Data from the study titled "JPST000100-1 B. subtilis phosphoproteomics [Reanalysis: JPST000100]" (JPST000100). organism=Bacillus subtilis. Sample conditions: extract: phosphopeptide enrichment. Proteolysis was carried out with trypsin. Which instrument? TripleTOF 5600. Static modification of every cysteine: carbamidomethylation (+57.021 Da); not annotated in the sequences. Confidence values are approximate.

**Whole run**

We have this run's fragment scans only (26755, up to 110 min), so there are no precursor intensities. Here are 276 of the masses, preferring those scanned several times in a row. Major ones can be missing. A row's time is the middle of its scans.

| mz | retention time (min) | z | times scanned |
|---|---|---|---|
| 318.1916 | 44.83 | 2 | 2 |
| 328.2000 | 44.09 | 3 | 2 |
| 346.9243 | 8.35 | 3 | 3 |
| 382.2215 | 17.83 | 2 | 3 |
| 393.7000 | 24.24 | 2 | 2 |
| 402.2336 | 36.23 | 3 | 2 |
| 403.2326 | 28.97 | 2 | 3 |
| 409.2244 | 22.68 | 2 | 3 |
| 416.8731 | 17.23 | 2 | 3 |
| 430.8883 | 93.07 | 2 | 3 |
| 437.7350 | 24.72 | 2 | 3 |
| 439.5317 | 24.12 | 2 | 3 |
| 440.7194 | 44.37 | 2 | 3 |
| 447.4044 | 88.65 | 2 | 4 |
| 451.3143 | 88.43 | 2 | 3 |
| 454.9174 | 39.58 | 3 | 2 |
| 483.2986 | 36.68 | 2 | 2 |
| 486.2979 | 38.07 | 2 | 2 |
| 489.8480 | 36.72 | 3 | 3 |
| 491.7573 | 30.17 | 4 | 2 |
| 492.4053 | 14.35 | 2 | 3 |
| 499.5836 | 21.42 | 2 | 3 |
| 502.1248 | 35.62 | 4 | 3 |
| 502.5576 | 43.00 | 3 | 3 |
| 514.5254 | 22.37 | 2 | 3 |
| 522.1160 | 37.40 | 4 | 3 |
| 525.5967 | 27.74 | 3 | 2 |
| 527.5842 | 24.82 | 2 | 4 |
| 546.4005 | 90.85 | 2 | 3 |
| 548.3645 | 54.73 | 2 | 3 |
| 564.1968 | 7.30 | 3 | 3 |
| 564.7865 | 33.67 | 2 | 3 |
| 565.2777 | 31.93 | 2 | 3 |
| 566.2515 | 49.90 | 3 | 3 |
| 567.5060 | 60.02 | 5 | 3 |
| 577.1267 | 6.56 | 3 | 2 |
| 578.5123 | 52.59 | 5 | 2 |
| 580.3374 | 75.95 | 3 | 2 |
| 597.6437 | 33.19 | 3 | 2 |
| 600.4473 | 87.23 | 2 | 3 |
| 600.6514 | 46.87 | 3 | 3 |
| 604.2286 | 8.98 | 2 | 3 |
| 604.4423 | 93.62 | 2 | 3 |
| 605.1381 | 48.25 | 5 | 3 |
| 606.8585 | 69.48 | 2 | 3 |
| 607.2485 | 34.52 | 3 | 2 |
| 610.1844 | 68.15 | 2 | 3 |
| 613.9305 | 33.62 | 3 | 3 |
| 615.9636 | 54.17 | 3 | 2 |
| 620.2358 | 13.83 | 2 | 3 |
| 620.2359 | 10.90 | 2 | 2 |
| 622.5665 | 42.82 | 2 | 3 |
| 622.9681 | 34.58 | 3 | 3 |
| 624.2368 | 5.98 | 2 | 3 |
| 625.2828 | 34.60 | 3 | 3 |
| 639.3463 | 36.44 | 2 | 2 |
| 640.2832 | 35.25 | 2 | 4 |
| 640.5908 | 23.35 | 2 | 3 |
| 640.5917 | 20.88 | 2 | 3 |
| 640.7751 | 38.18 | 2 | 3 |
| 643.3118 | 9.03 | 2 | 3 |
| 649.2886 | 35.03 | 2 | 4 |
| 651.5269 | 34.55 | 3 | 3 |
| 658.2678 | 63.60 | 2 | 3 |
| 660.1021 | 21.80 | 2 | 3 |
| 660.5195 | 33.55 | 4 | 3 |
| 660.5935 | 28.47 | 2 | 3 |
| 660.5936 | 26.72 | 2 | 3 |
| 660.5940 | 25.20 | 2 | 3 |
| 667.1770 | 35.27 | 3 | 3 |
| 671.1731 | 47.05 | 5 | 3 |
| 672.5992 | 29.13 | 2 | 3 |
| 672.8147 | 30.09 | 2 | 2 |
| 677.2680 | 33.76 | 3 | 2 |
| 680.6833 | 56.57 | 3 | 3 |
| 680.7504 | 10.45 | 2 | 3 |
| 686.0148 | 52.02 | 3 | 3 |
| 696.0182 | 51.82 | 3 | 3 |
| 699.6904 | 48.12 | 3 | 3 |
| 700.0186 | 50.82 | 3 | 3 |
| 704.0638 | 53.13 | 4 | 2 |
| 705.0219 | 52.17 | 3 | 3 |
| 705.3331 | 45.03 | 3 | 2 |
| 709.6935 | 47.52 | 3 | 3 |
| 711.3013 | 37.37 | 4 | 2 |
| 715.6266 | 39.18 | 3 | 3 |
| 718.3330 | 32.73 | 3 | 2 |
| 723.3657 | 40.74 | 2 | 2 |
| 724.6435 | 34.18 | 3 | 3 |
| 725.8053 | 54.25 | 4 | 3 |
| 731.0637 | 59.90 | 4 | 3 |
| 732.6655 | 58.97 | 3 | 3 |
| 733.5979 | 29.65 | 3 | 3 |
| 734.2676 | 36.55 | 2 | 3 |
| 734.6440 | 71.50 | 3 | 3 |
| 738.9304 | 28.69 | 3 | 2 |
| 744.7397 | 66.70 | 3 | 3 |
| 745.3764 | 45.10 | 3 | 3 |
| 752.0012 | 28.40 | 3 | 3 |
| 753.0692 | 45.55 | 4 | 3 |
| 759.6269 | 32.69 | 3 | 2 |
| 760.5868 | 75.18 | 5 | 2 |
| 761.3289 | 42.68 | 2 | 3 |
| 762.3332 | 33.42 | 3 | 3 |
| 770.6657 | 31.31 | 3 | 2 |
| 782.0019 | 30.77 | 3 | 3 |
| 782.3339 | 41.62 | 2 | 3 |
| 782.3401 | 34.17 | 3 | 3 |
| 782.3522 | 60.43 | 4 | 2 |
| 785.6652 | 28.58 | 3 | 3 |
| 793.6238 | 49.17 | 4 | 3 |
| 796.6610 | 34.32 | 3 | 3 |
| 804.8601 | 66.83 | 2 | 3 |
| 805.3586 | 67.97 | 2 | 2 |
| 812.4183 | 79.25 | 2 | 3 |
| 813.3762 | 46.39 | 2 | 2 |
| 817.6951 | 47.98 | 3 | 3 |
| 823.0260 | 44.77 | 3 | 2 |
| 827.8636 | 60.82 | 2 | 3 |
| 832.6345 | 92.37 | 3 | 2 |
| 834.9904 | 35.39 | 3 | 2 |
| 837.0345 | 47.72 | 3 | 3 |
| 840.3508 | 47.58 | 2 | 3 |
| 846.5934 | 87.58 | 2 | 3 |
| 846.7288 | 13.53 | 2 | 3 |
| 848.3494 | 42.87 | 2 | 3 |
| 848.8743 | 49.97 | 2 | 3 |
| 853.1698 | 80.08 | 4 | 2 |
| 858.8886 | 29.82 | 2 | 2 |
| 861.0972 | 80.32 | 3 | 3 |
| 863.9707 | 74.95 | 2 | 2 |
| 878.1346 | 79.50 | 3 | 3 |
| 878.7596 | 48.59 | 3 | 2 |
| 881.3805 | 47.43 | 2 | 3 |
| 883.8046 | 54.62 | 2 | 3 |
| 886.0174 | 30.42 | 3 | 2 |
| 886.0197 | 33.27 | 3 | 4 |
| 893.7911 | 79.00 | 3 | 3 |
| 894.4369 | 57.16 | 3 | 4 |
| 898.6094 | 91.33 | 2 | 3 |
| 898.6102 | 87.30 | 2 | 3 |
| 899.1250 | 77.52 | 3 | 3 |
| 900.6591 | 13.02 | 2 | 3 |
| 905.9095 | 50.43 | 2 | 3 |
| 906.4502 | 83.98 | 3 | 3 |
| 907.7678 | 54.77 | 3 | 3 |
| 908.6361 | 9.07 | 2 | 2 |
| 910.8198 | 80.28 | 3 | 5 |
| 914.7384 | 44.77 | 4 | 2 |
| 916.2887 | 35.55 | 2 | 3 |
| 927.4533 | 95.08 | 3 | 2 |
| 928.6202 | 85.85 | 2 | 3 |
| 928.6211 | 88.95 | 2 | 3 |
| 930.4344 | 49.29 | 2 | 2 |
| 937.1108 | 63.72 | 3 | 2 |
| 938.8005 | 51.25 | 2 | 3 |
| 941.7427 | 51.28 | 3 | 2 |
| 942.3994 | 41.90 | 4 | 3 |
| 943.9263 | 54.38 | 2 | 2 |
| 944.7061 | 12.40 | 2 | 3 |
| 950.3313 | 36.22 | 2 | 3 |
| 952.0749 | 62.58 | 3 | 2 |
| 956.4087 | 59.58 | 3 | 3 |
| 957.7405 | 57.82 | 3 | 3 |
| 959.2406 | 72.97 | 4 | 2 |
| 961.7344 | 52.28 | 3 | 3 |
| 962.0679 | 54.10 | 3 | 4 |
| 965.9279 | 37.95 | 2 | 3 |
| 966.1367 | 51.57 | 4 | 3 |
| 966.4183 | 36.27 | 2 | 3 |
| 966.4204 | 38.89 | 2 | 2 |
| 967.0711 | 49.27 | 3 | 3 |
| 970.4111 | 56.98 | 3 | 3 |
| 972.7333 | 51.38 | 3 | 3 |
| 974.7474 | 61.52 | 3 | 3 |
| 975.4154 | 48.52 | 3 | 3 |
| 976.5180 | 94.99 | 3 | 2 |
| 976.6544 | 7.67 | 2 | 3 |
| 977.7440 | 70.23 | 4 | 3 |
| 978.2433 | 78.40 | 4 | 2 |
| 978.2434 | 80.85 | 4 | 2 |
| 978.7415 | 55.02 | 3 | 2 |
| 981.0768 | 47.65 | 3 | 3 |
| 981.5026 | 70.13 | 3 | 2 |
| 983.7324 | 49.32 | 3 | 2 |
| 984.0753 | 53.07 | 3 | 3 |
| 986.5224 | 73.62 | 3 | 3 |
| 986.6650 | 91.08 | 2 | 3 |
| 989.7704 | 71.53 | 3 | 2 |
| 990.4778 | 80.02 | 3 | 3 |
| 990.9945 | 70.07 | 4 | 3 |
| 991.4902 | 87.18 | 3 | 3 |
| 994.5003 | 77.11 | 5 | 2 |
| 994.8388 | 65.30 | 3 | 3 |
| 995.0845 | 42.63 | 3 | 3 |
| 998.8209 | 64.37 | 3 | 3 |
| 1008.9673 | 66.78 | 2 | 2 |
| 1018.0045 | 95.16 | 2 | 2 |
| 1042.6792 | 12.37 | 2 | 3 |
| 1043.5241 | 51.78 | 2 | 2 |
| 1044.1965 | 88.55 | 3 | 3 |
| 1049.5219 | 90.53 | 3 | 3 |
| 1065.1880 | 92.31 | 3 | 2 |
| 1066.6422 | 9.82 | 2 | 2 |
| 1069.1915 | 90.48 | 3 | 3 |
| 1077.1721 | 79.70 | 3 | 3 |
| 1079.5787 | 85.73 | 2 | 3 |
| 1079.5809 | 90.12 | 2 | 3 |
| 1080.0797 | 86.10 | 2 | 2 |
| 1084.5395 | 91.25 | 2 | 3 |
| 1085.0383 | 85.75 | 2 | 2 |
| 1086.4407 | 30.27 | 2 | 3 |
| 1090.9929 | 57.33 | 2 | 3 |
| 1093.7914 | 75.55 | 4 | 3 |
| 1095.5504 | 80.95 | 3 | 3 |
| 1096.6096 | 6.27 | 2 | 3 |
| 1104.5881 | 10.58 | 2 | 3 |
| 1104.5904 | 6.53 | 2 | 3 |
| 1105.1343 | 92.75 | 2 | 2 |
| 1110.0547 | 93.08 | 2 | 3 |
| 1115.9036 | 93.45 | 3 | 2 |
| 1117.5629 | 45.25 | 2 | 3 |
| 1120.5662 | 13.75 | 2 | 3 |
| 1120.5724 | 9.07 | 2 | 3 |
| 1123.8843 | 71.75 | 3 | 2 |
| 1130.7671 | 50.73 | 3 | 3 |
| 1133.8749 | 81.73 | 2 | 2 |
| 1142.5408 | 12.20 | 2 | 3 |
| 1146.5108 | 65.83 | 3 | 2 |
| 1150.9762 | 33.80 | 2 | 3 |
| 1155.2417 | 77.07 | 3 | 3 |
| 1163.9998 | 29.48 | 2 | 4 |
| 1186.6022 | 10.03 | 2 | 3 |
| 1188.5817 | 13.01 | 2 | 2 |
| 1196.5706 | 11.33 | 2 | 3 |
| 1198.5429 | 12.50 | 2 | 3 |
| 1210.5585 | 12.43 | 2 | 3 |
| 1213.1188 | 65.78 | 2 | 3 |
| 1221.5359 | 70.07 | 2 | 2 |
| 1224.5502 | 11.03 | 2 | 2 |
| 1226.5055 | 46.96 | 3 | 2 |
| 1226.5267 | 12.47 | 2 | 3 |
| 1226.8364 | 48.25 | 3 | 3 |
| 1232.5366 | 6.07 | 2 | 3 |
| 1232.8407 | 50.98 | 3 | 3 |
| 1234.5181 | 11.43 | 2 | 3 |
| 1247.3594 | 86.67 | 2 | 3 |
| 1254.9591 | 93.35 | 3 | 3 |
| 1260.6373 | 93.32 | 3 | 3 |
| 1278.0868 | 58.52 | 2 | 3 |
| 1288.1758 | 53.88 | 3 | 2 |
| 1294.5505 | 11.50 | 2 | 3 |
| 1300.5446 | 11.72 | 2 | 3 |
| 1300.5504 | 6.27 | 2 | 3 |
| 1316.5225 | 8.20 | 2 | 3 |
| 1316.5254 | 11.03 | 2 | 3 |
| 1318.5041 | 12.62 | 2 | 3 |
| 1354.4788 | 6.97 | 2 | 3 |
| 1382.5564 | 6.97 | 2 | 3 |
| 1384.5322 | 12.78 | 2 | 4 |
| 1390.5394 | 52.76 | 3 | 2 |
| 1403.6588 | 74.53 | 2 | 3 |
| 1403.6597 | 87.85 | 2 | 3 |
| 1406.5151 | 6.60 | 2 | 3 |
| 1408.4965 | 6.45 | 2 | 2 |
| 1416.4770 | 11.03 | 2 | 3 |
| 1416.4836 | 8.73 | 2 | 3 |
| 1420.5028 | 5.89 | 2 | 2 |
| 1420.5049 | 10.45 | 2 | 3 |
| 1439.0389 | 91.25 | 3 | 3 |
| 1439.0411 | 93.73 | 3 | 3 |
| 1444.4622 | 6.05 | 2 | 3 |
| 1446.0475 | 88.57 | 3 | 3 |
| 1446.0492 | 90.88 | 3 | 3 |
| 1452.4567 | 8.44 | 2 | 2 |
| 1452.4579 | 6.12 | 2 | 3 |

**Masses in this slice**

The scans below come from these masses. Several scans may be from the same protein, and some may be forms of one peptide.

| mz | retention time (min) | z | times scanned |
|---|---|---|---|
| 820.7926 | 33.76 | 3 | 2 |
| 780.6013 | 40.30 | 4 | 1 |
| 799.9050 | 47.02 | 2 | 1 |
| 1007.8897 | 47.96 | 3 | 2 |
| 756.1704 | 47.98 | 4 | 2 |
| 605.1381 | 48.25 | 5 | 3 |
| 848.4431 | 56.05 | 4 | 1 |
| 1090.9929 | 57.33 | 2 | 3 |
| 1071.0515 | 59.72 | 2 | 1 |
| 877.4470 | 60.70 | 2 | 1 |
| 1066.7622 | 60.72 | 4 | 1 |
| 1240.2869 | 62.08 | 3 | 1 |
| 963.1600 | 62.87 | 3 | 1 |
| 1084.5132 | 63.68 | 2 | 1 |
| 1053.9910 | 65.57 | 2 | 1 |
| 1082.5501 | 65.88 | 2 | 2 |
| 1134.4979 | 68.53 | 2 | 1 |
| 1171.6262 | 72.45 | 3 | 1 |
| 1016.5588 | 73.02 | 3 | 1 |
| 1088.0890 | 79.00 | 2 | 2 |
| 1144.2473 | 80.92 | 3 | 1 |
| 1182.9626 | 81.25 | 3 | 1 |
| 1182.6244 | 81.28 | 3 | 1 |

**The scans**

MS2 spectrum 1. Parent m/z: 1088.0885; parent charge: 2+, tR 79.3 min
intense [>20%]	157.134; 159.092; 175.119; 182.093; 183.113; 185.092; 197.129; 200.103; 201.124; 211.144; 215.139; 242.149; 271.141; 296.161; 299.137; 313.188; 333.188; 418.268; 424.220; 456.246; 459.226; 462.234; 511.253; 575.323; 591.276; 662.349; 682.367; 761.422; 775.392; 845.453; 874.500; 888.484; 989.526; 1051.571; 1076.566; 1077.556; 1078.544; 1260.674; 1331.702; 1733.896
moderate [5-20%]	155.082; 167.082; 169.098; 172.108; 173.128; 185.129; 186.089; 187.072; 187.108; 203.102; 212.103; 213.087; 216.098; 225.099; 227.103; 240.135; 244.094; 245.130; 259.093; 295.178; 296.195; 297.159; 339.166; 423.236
What each peak is: no assignments
Leading candidate: unknown

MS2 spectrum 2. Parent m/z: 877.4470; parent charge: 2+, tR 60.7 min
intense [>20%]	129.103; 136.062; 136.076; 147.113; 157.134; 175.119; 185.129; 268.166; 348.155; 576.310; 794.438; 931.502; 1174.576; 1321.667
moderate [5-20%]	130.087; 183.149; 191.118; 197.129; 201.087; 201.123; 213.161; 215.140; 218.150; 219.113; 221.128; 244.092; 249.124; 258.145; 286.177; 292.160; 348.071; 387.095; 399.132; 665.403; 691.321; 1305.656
What each peak is: y1 +R (175.119), y5 (665.403), y6 +E (794.438), y7 +H (931.502), y9 +NE (1174.576), y10 +F (1321.667), b2 +AL (185.129), b3 +T (286.177), b3-H2O (268.166), a2 (157.134), internal LT-H2O (197.129), internal LT (215.140), internal TF-CO (221.128), internal NE (244.092), internal TF (249.124), Imm-Y (136.076)
Leading candidate: ALTFFNEHELTYLR
Assignment confidence: very strong, 99%
Protein: Glucose-6-phosphate isomerase (pgi, P80860)

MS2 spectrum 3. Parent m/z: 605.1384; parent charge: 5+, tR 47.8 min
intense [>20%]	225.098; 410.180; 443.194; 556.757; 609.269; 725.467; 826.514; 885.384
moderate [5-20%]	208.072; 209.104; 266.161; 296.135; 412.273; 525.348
What each peak is: y4 (525.348), y6 +TV (725.467), y7 +T (826.514), b2 +SH (225.098), b3 +A (296.135), b4 +N (410.180), internal HA (209.104), internal HK (266.161)
Leading candidate: SHANIGTIGHVDHGKTTLTAAITTVLHKK
Assignment confidence: strong, 90%
Protein: Elongation factor Tu (tuf, P33166)

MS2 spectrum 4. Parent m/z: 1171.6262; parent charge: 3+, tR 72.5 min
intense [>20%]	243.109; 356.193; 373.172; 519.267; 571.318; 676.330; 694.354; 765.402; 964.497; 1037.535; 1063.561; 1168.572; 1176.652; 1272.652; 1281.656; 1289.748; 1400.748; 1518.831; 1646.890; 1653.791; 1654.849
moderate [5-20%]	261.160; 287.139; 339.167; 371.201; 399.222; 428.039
What each peak is: y3 +HSK (371.201), y5 +SL (571.318), y7 +GH (765.402), y9 +AQ (964.497), y10 +V (1063.561), y11 +L (1176.652), y12 +I (1289.748), y14 +TQ (1518.831), y15 +Q (1646.890), b6 (694.354), b9 +ITE (1037.535), b9^2+ (519.267), b10 +M (1168.572), b11 +I (1281.656), b15 (1653.791), y13-NH3 (1400.748), b6-H2O (676.330), b6-NH3^2+ (339.167), internal VAQG (356.193), internal TGVD (373.172)
Leading candidate: VQVEHTITEMITGVDIVQTQILVAQGHSLHSK picked at isotope +1
Assignment confidence: strong, 90%
Protein: Pyruvate carboxylase (pyc, Q9KWU4)

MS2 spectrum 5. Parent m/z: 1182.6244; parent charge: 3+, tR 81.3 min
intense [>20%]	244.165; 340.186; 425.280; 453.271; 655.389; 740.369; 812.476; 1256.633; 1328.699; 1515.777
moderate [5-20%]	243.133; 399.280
What each peak is: y2 +PK (244.165), y7 (812.476), y12 (1328.699), b3 +LPE (340.186), b4 +L (453.271), y22-NH3^2+ (1256.633), internal EL (243.133)
Leading candidate: LPELLSEAYLSKEMVVEVWSKEGDVIENLPK picked at isotope +1
Assignment confidence: weak, 60%
Other contenders: something else - weak, 40%
Protein: tRNA-2-methylthio-N(6)-dimethylallyladenosine synthase (miaB, O31778), if the peptide is right

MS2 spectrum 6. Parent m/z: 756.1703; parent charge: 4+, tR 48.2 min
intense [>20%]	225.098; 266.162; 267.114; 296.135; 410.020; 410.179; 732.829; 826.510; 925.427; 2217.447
Same neutral mass as scan 3, at another charge and at about the same time. Recurring here: that scan's b2, b3, b4 and y7.
What each peak is: y7 (826.510), b2 +SH (225.098), b3 +A (296.135), b4 +N (410.179), internal HK (266.162)
Leading candidate: SHANIGTIGHVDHGKTTLTAAITTVLHKK
Assignment confidence: weak, 60%
Other contenders: something else - weak, 40%
Protein: Elongation factor Tu (tuf, P33166), if the peptide is right

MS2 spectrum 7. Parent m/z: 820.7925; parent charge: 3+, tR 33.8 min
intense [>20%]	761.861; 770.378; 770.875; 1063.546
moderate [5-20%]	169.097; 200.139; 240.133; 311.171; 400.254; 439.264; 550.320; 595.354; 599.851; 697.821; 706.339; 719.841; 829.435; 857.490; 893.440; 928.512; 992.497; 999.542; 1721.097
What each peak is: y4 (400.254), y9 (893.440), y10 +V (992.497), y11 +A (1063.546), b2 +AK (200.139), b5 +PAA (439.264), y9-CH4SO (829.435), y10-CH4SO (928.512), y11-CH4SO (999.542)
Leading candidate: AKPAAAKGVYVKNVAVTSTM[Oxidation]GPGVK
Assignment confidence: strong, 90%
Protein: Large ribosomal subunit protein uL1 (rplA, Q06797)

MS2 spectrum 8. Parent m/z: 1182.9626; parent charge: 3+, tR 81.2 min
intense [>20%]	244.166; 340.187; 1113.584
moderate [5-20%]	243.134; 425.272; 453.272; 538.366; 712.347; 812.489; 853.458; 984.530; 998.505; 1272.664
What each peak is: y2 +PK (244.166), y7 (812.489), y9 +GD (984.530), y10 +E (1113.584), b3 +LPE (340.187), b4 +L (453.272), b8 (853.458), b22-NH3^2+ (1272.664), internal EL (243.134)
Leading candidate: LPELLSEAYLSKEMVVEVWSKEGDVIENLPK picked at isotope +2
Assignment confidence: weak, 60%
Other contenders: something else - weak, 40%
Protein: tRNA-2-methylthio-N(6)-dimethylallyladenosine synthase (miaB, O31778), if the peptide is right

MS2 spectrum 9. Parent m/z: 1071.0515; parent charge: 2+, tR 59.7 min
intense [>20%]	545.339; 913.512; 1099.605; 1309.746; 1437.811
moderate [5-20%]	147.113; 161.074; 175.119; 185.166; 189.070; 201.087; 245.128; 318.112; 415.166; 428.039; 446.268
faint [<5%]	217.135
What each peak is: y1 +R (175.119), y4 +TLG (446.268), y5 +V (545.339), y9 (913.512), y11 +SV (1099.605), y13 +PI (1309.746), y15 +GA (1437.811), b2 +GM (189.070), b3 +E (318.112), a2 (161.074), internal EA (201.087)
Leading candidate: GMEAVDTGAPISVPVGDVTLGR
Assignment confidence: strong, 90%
Protein: ATP synthase subunit beta (atpD, P37809)

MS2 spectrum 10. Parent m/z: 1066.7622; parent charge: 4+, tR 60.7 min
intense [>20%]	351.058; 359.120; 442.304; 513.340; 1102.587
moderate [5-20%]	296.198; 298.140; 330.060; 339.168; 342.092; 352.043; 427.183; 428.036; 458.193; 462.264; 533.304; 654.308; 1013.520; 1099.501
What each peak is: y4 (442.304), y5 +A (513.340), y10 (1102.587), b3 +NED (359.120), b4 +V (458.193), b3-NH3 (342.092), b6-H2O (654.308), internal PVV (296.198)
Leading candidate: NEDVTIVM[Oxidation]GVNEDQFDAERHVIISNASCTTNCLAPVVK picked at isotope +2
Assignment confidence: weak, 50%
Other contenders: something else - weak, 50%
Protein: Glyceraldehyde-3-phosphate dehydrogenase 2 (gapB, O34425), if the peptide is right

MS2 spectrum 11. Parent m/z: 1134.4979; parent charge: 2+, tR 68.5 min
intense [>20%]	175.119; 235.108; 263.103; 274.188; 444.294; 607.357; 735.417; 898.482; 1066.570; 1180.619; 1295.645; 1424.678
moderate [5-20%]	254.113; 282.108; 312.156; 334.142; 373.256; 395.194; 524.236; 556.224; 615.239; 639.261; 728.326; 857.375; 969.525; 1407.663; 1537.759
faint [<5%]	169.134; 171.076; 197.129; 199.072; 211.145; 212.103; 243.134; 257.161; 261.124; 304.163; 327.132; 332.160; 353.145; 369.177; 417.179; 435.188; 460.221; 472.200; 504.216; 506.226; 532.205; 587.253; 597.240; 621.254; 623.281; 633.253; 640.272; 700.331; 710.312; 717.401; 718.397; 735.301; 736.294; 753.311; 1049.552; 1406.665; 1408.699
What each peak is: y1 +R (175.119), y2 +V (274.188), y3 +V (373.256), y4 +A (444.294), y5 +Y (607.357), y6 +Q (735.417), y7 +Y (898.482), y8 +A (969.525), y9 +P (1066.570), y10 +N (1180.619), y11 +D (1295.645), y12 +E (1424.678), y13 +L (1537.759), b2 +DF (263.103), b3 +A (334.142), b4 +T (435.188), y2-NH3 (257.161), y6-NH3 (718.397), y9-NH3 (1049.552), y12-H2O (1406.665), y12-NH3 (1407.663), b4-H2O (417.179), b5-H3PO4 (504.216), b6-H3PO4 (633.253), a2 (235.108), internal NP (212.103), internal EL (243.134), internal DNP (327.132), internal PAY (332.160), internal PAYQ (460.221), internal PAYQY (623.281)
Leading candidate: DFATS[Phospho]ELEDNPAYQYAVVR
Assignment confidence: strong, 95%
Other contenders: DFAT[Phospho]SELEDNPAYQYAVVR - very weak, 5%
The doubt is over which residue is modified.
Protein: Glucose-6-phosphate isomerase (pgi, P80860)

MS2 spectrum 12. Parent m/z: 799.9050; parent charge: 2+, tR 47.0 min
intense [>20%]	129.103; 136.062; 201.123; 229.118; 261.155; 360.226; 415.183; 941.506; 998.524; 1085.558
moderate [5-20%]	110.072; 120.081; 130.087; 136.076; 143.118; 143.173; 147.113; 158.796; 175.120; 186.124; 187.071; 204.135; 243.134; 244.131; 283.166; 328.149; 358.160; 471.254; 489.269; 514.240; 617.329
What each peak is: y1 +K (147.113), y2 +G (204.135), y3 +G (261.155), y4 +V (360.226), y5 +E (489.269), y6 +Q (617.329), y9 +PNL (941.506), y9^2+ (471.254), y10 +G (998.524), y11 +S (1085.558), b2 +DL (229.118), b3 +E (358.160), b4 +G (415.183), y1-H2O (129.103), y1-NH3 (130.087), y2-H2O (186.124), y3-NH3 (244.131), a2 (201.123), internal EG (187.071), internal LE (243.134)
Leading candidate: DLEGVSGPNLQEVGGK
Assignment confidence: very strong, 99%
Protein: Cytochrome c-551 (cccB, O34594)

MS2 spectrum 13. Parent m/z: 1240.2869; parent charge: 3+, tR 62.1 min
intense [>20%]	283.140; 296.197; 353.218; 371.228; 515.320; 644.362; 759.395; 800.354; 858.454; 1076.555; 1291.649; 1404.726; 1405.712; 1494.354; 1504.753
What each peak is: y5 (515.320), y6 +E (644.362), y7 +D (759.395), y8 +V (858.454), y10 +AF (1076.555), y12 +SQ (1291.649), y13 +I (1404.726)
Leading candidate: VLKSAIANAEHNYEM[Oxidation]DANNLVISQAFVDEGPTLK picked at isotope +1
Assignment confidence: weak, 40%
Other contenders: VLKSAIANAEHNYEM[Oxidation]DANN[Deamidated]LVISQAFVDEGPTLK - very weak, 5%; something else - weak, 55%
The 1 Da shift has two readings: isotope or deamidation.
Protein: Large ribosomal subunit protein uL22 (rplV, P42060), if the peptide is right

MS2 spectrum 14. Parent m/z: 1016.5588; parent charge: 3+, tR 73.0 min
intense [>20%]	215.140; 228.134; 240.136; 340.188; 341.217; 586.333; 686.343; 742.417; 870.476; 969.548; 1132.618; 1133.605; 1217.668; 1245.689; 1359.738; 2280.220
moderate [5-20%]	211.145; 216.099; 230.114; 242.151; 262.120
What each peak is: y2 +NP (230.114), y5 +RVT (586.333), y7 +GV (742.417), y8 +Q (870.476), y9 +V (969.548), y10 +Y (1132.618), y11 +I (1245.689), y12 +N (1359.738), b11 (1217.668), b2-NH3 (211.145), internal TI (215.140), internal TN (216.099), internal NI (228.134), internal GLA (242.151), internal GLAV (341.217)
Leading candidate: VKYTVNQTIGLAVDSVNIYVQGVRVTNP
Assignment confidence: strong, 90%
Protein: Uncharacterized protein YloU (yloU, O34318)

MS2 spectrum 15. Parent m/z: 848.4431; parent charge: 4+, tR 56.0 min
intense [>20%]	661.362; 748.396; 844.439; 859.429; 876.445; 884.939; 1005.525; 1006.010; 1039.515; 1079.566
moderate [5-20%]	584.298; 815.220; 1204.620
What each peak is: y6 (661.362), y7 +S (748.396), y8 +Q (876.445), y9 +Y (1039.515), b15^2+ (884.939), b17^2+ +LQ (1005.525), y8-NH3 (859.429)
Leading candidate: GVM[Oxidation]IEHRQVHHLVESLQQTIYQSGSQTLR
Assignment confidence: weak, 60%
Other contenders: something else - weak, 40%
Protein: Surfactin synthase subunit 1 (srfAA, P27206), if the peptide is right

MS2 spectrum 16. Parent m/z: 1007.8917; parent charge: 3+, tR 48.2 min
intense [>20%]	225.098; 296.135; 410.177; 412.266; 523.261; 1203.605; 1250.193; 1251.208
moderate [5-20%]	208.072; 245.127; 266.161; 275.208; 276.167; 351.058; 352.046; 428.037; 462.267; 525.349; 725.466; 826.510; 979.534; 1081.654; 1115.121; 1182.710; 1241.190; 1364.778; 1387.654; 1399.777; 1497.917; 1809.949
The same neutral mass as scan 3, at another charge and at about the same time. Shared peaks include that scan's b2, b3, b4, y4, y6 and y7.
What each peak is: y2 +KK (275.208), y3 +H (412.266), y4 +L (525.349), y6 +TV (725.466), y7 +T (826.510), y11 (1182.710), y24^2+ (1250.193), b2 +SH (225.098), b3 +A (296.135), b4 +N (410.177), b5 +I (523.261), y24-H2O^2+ (1241.190), internal HK (266.161)
Leading candidate: SHANIGTIGHVDHGKTTLTAAITTVLHKK
Assignment confidence: strong, 90%
Protein: Elongation factor Tu (tuf, P33166)

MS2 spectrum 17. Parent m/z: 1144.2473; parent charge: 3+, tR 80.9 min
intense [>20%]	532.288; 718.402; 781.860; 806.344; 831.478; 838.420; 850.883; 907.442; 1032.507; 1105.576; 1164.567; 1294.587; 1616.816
What each peak is: y6 (718.402), y7 +L (831.478), b7 (806.344), b9 +LL (1032.507), b11 +FD (1294.587), b13^2+ +MH (781.860)
Leading candidate: HSDTEHVLLFDMHHIISDGASVGVLIEELSK picked at isotope +2
Assignment confidence: weak, 60%
Other contenders: something else - weak, 40%
Protein: Surfactin synthase subunit 1 (srfAA, P27206), if the peptide is right

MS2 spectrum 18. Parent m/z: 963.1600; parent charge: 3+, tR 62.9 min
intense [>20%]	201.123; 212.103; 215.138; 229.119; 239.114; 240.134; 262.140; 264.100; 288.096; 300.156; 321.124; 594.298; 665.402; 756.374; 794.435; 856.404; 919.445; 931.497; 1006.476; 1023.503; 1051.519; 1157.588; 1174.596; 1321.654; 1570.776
Compared with scan 2, this peptide measures about 1133.58 Da heavier. Shared peaks include scan 2's y5, y6, y7, y9 and y10.
What each peak is: y5 (665.402), y6 +E (794.435), y7 +H (931.497), y9 +NE (1174.596), y10 +F (1321.654), b2 +TH (239.114), b6 (756.374), b7 +Y (919.445), b8 +S (1006.476), b10-H2O^2+ (594.298), internal LT (215.138)
Leading candidate: THVRFDYSKALTFFNEHELTYLR
Assignment confidence: strong, 90%
Protein: Glucose-6-phosphate isomerase (pgi, P80860)

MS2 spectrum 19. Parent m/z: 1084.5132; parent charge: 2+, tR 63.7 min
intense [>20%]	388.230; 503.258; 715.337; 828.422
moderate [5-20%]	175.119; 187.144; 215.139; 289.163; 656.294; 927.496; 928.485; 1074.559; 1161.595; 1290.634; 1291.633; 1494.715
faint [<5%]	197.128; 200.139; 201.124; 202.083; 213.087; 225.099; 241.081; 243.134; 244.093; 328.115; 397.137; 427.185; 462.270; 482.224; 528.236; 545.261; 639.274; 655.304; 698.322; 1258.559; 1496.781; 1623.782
What each peak is: y1 +R (175.119), y3 +GG (289.163), y4 +V (388.230), y5 +D (503.258), y7 +PD (715.337), y8 +I (828.422), y9 +V (927.496), y10 +F (1074.559), y11 +S (1161.595), y12 +E (1290.634), y14 +GF (1494.715), b2 +TL (215.139), b5 +SNE (545.261), b2-H2O (197.128), b5-NH3 (528.236), b6-H2O (656.294), a2 (187.144), internal LS (201.124), internal SN (202.083), internal PD (213.087), internal NE (244.093), internal PDD (328.115), internal PDDV (427.185), y12 13C (1291.633)
Leading candidate: TLSNEEGFESFVIPDDVGGR
Assignment confidence: very strong, 99%
Protein: Glucose-6-phosphate isomerase (pgi, P80860)

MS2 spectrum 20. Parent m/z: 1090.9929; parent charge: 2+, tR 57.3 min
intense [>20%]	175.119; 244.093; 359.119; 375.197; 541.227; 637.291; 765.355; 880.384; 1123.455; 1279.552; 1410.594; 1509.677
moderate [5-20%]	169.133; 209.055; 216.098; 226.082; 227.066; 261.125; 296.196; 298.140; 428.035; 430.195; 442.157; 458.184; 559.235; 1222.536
What each peak is: y1 +R (175.119), y3 +AE (375.197), y5 +FD (637.291), y6 +Q (765.355), y7 +D (880.384), y9 +NE (1123.455), y10 +V (1222.536), y11 +G (1279.552), y12 +M (1410.594), y13 +V (1509.677), b2 +NE (244.093), b3 +D (359.119), b4 +V (458.184), b5 +T (559.235), b2-H2O (226.082), b2-NH3 (227.066), b5-H2O (541.227), a2 (216.098), a4 (430.195)
Leading candidate: NEDVTIVMGVNEDQFDAER
Assignment confidence: very strong, 99%
Protein: Glyceraldehyde-3-phosphate dehydrogenase 2 (gapB, O34425)

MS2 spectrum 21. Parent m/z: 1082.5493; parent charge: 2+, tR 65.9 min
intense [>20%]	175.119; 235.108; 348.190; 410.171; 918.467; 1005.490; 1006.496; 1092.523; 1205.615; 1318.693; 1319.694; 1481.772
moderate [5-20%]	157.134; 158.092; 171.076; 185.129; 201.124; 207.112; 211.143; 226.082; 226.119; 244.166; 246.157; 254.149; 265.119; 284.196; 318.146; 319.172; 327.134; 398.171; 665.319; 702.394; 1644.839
What each peak is: y1 +R (175.119), y2 +A (246.157), y7 (702.394), y9 +SE (918.467), y10 +S (1005.490), y11 +S (1092.523), y12 +L (1205.615), y13 +L (1318.693), y14 +Y (1481.772), y15 +Y (1644.839), b2 +YA (235.108), b3 +L (348.190), y1-NH3 (158.092), b6-H2O (665.319), a2 (207.112), internal AL-CO (157.134), internal AL (185.129), internal LS (201.124), internal TY (265.119), internal YY (327.134), y10 13C (1006.496), y13 13C (1319.694)
Leading candidate: YALATYYLLSSSEASANLAR
Assignment confidence: very strong, 99%
Protein: Glutamyl-tRNA(Gln) amidotransferase subunit A (gatA, O06491)

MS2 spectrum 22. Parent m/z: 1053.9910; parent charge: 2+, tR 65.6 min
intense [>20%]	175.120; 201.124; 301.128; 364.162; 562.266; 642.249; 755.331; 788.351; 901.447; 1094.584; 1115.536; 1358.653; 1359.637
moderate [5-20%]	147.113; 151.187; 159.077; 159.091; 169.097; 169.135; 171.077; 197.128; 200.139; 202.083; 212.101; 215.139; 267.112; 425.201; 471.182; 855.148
What each peak is: y1 +K (147.113), y3 +YD (425.201), y4 +H (562.266), y6 +PE (788.351), y7 +L (901.447), y9 +VD (1115.536), y11 +GW (1358.653), b2 +TG (159.077), b3-H2O (212.101), b6-H2O (471.182), internal HY (301.128), internal PEH (364.162), Imm-W (159.091)
Leading candidate: TGAGSDFLGWVDLPEHYDK
Assignment confidence: strong, 90%
Protein: Glucose-6-phosphate isomerase (pgi, P80860)

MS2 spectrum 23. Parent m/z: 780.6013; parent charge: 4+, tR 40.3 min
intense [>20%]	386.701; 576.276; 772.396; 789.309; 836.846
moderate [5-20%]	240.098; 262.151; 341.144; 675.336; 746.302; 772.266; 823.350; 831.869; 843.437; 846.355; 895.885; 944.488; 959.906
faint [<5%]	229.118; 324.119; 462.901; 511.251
What each peak is: y2 +SR (262.151), y5 +GQE (576.276), y6 +V (675.336), y7 +P (772.396), y7^2+ (386.701), y8 +A (843.437), y9 +T (944.488), b13^2+ (789.309), b16^2+ +LVE (959.906), b14-H2O^2+ (836.846), internal VE (229.118), internal PVGQE (511.251)
Leading candidate: DENEIEHHNEENSLVEQETAPVGQESR
Assignment confidence: strong, 90%
Protein: Uncharacterized protein YwnG (ywnG, P71042)

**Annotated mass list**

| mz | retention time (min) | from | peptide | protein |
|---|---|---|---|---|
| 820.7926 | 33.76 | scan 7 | AKPAAAKGVYVKNVAVTSTM[Oxidation]GPGVK | rplA |
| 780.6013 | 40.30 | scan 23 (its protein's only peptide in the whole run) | DENEIEHHNEENSLVEQETAPVGQESR | ywnG (rests on one peptide) |
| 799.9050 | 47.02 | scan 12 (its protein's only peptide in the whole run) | DLEGVSGPNLQEVGGK | cccB (rests on one peptide) |
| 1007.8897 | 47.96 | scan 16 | SHANIGTIGHVDHGKTTLTAAITTVLHKK | tuf |
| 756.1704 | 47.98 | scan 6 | SHANIGTIGHVDHGKTTLTAAITTVLHKK (uncertain) | tuf, if the peptide is right |
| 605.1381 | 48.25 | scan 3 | SHANIGTIGHVDHGKTTLTAAITTVLHKK | tuf |
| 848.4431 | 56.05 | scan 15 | GVM[Oxidation]IEHRQVHHLVESLQQTIYQSGSQTLR (uncertain) | srfAA, if the peptide is right |
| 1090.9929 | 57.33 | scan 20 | NEDVTIVMGVNEDQFDAER | gapB |
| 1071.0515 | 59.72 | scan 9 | GMEAVDTGAPISVPVGDVTLGR | atpD |
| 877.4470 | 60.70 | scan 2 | ALTFFNEHELTYLR | pgi |
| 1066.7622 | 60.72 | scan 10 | NEDVTIVM[Oxidation]GVNEDQFDAERHVIISNASCTTNCLAPVVK picked at isotope +2 (only a guess) | gapB, if the peptide is right |
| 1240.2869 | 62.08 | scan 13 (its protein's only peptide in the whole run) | VLKSAIANAEHNYEM[Oxidation]DANNLVISQAFVDEGPTLK picked at isotope +1 (only a guess) | rplV, if the peptide is right (rests on one peptide) |
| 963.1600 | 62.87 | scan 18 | THVRFDYSKALTFFNEHELTYLR | pgi |
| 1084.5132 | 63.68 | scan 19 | TLSNEEGFESFVIPDDVGGR | pgi |
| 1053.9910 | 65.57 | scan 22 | TGAGSDFLGWVDLPEHYDK | pgi |
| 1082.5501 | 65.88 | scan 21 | YALATYYLLSSSEASANLAR | gatA |
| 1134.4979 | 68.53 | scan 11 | DFATS[Phospho]ELEDNPAYQYAVVR (site uncertain) | pgi |
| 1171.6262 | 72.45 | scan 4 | VQVEHTITEMITGVDIVQTQILVAQGHSLHSK picked at isotope +1 | pyc |
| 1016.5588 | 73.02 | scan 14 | VKYTVNQTIGLAVDSVNIYVQGVRVTNP | yloU |
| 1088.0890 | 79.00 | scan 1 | unknown | - |
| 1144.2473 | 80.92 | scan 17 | HSDTEHVLLFDMHHIISDGASVGVLIEELSK picked at isotope +2 (uncertain) | srfAA, if the peptide is right |
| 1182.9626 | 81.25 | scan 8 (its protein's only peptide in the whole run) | LPELLSEAYLSKEMVVEVWSKEGDVIENLPK picked at isotope +2 (uncertain) | miaB, if the peptide is right (rests on one peptide) |
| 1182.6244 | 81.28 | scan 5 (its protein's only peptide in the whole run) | LPELLSEAYLSKEMVVEVWSKEGDVIENLPK picked at isotope +1 (uncertain) | miaB, if the peptide is right (rests on one peptide) |

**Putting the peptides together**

- Scans 2, 11, 18, 19 and 22: 5 peptides of Glucose-6-phosphate isomerase (pgi, P80860). These scans cover residues 2-24, 38-56, 188-207 and 239-257 of its 450 residues.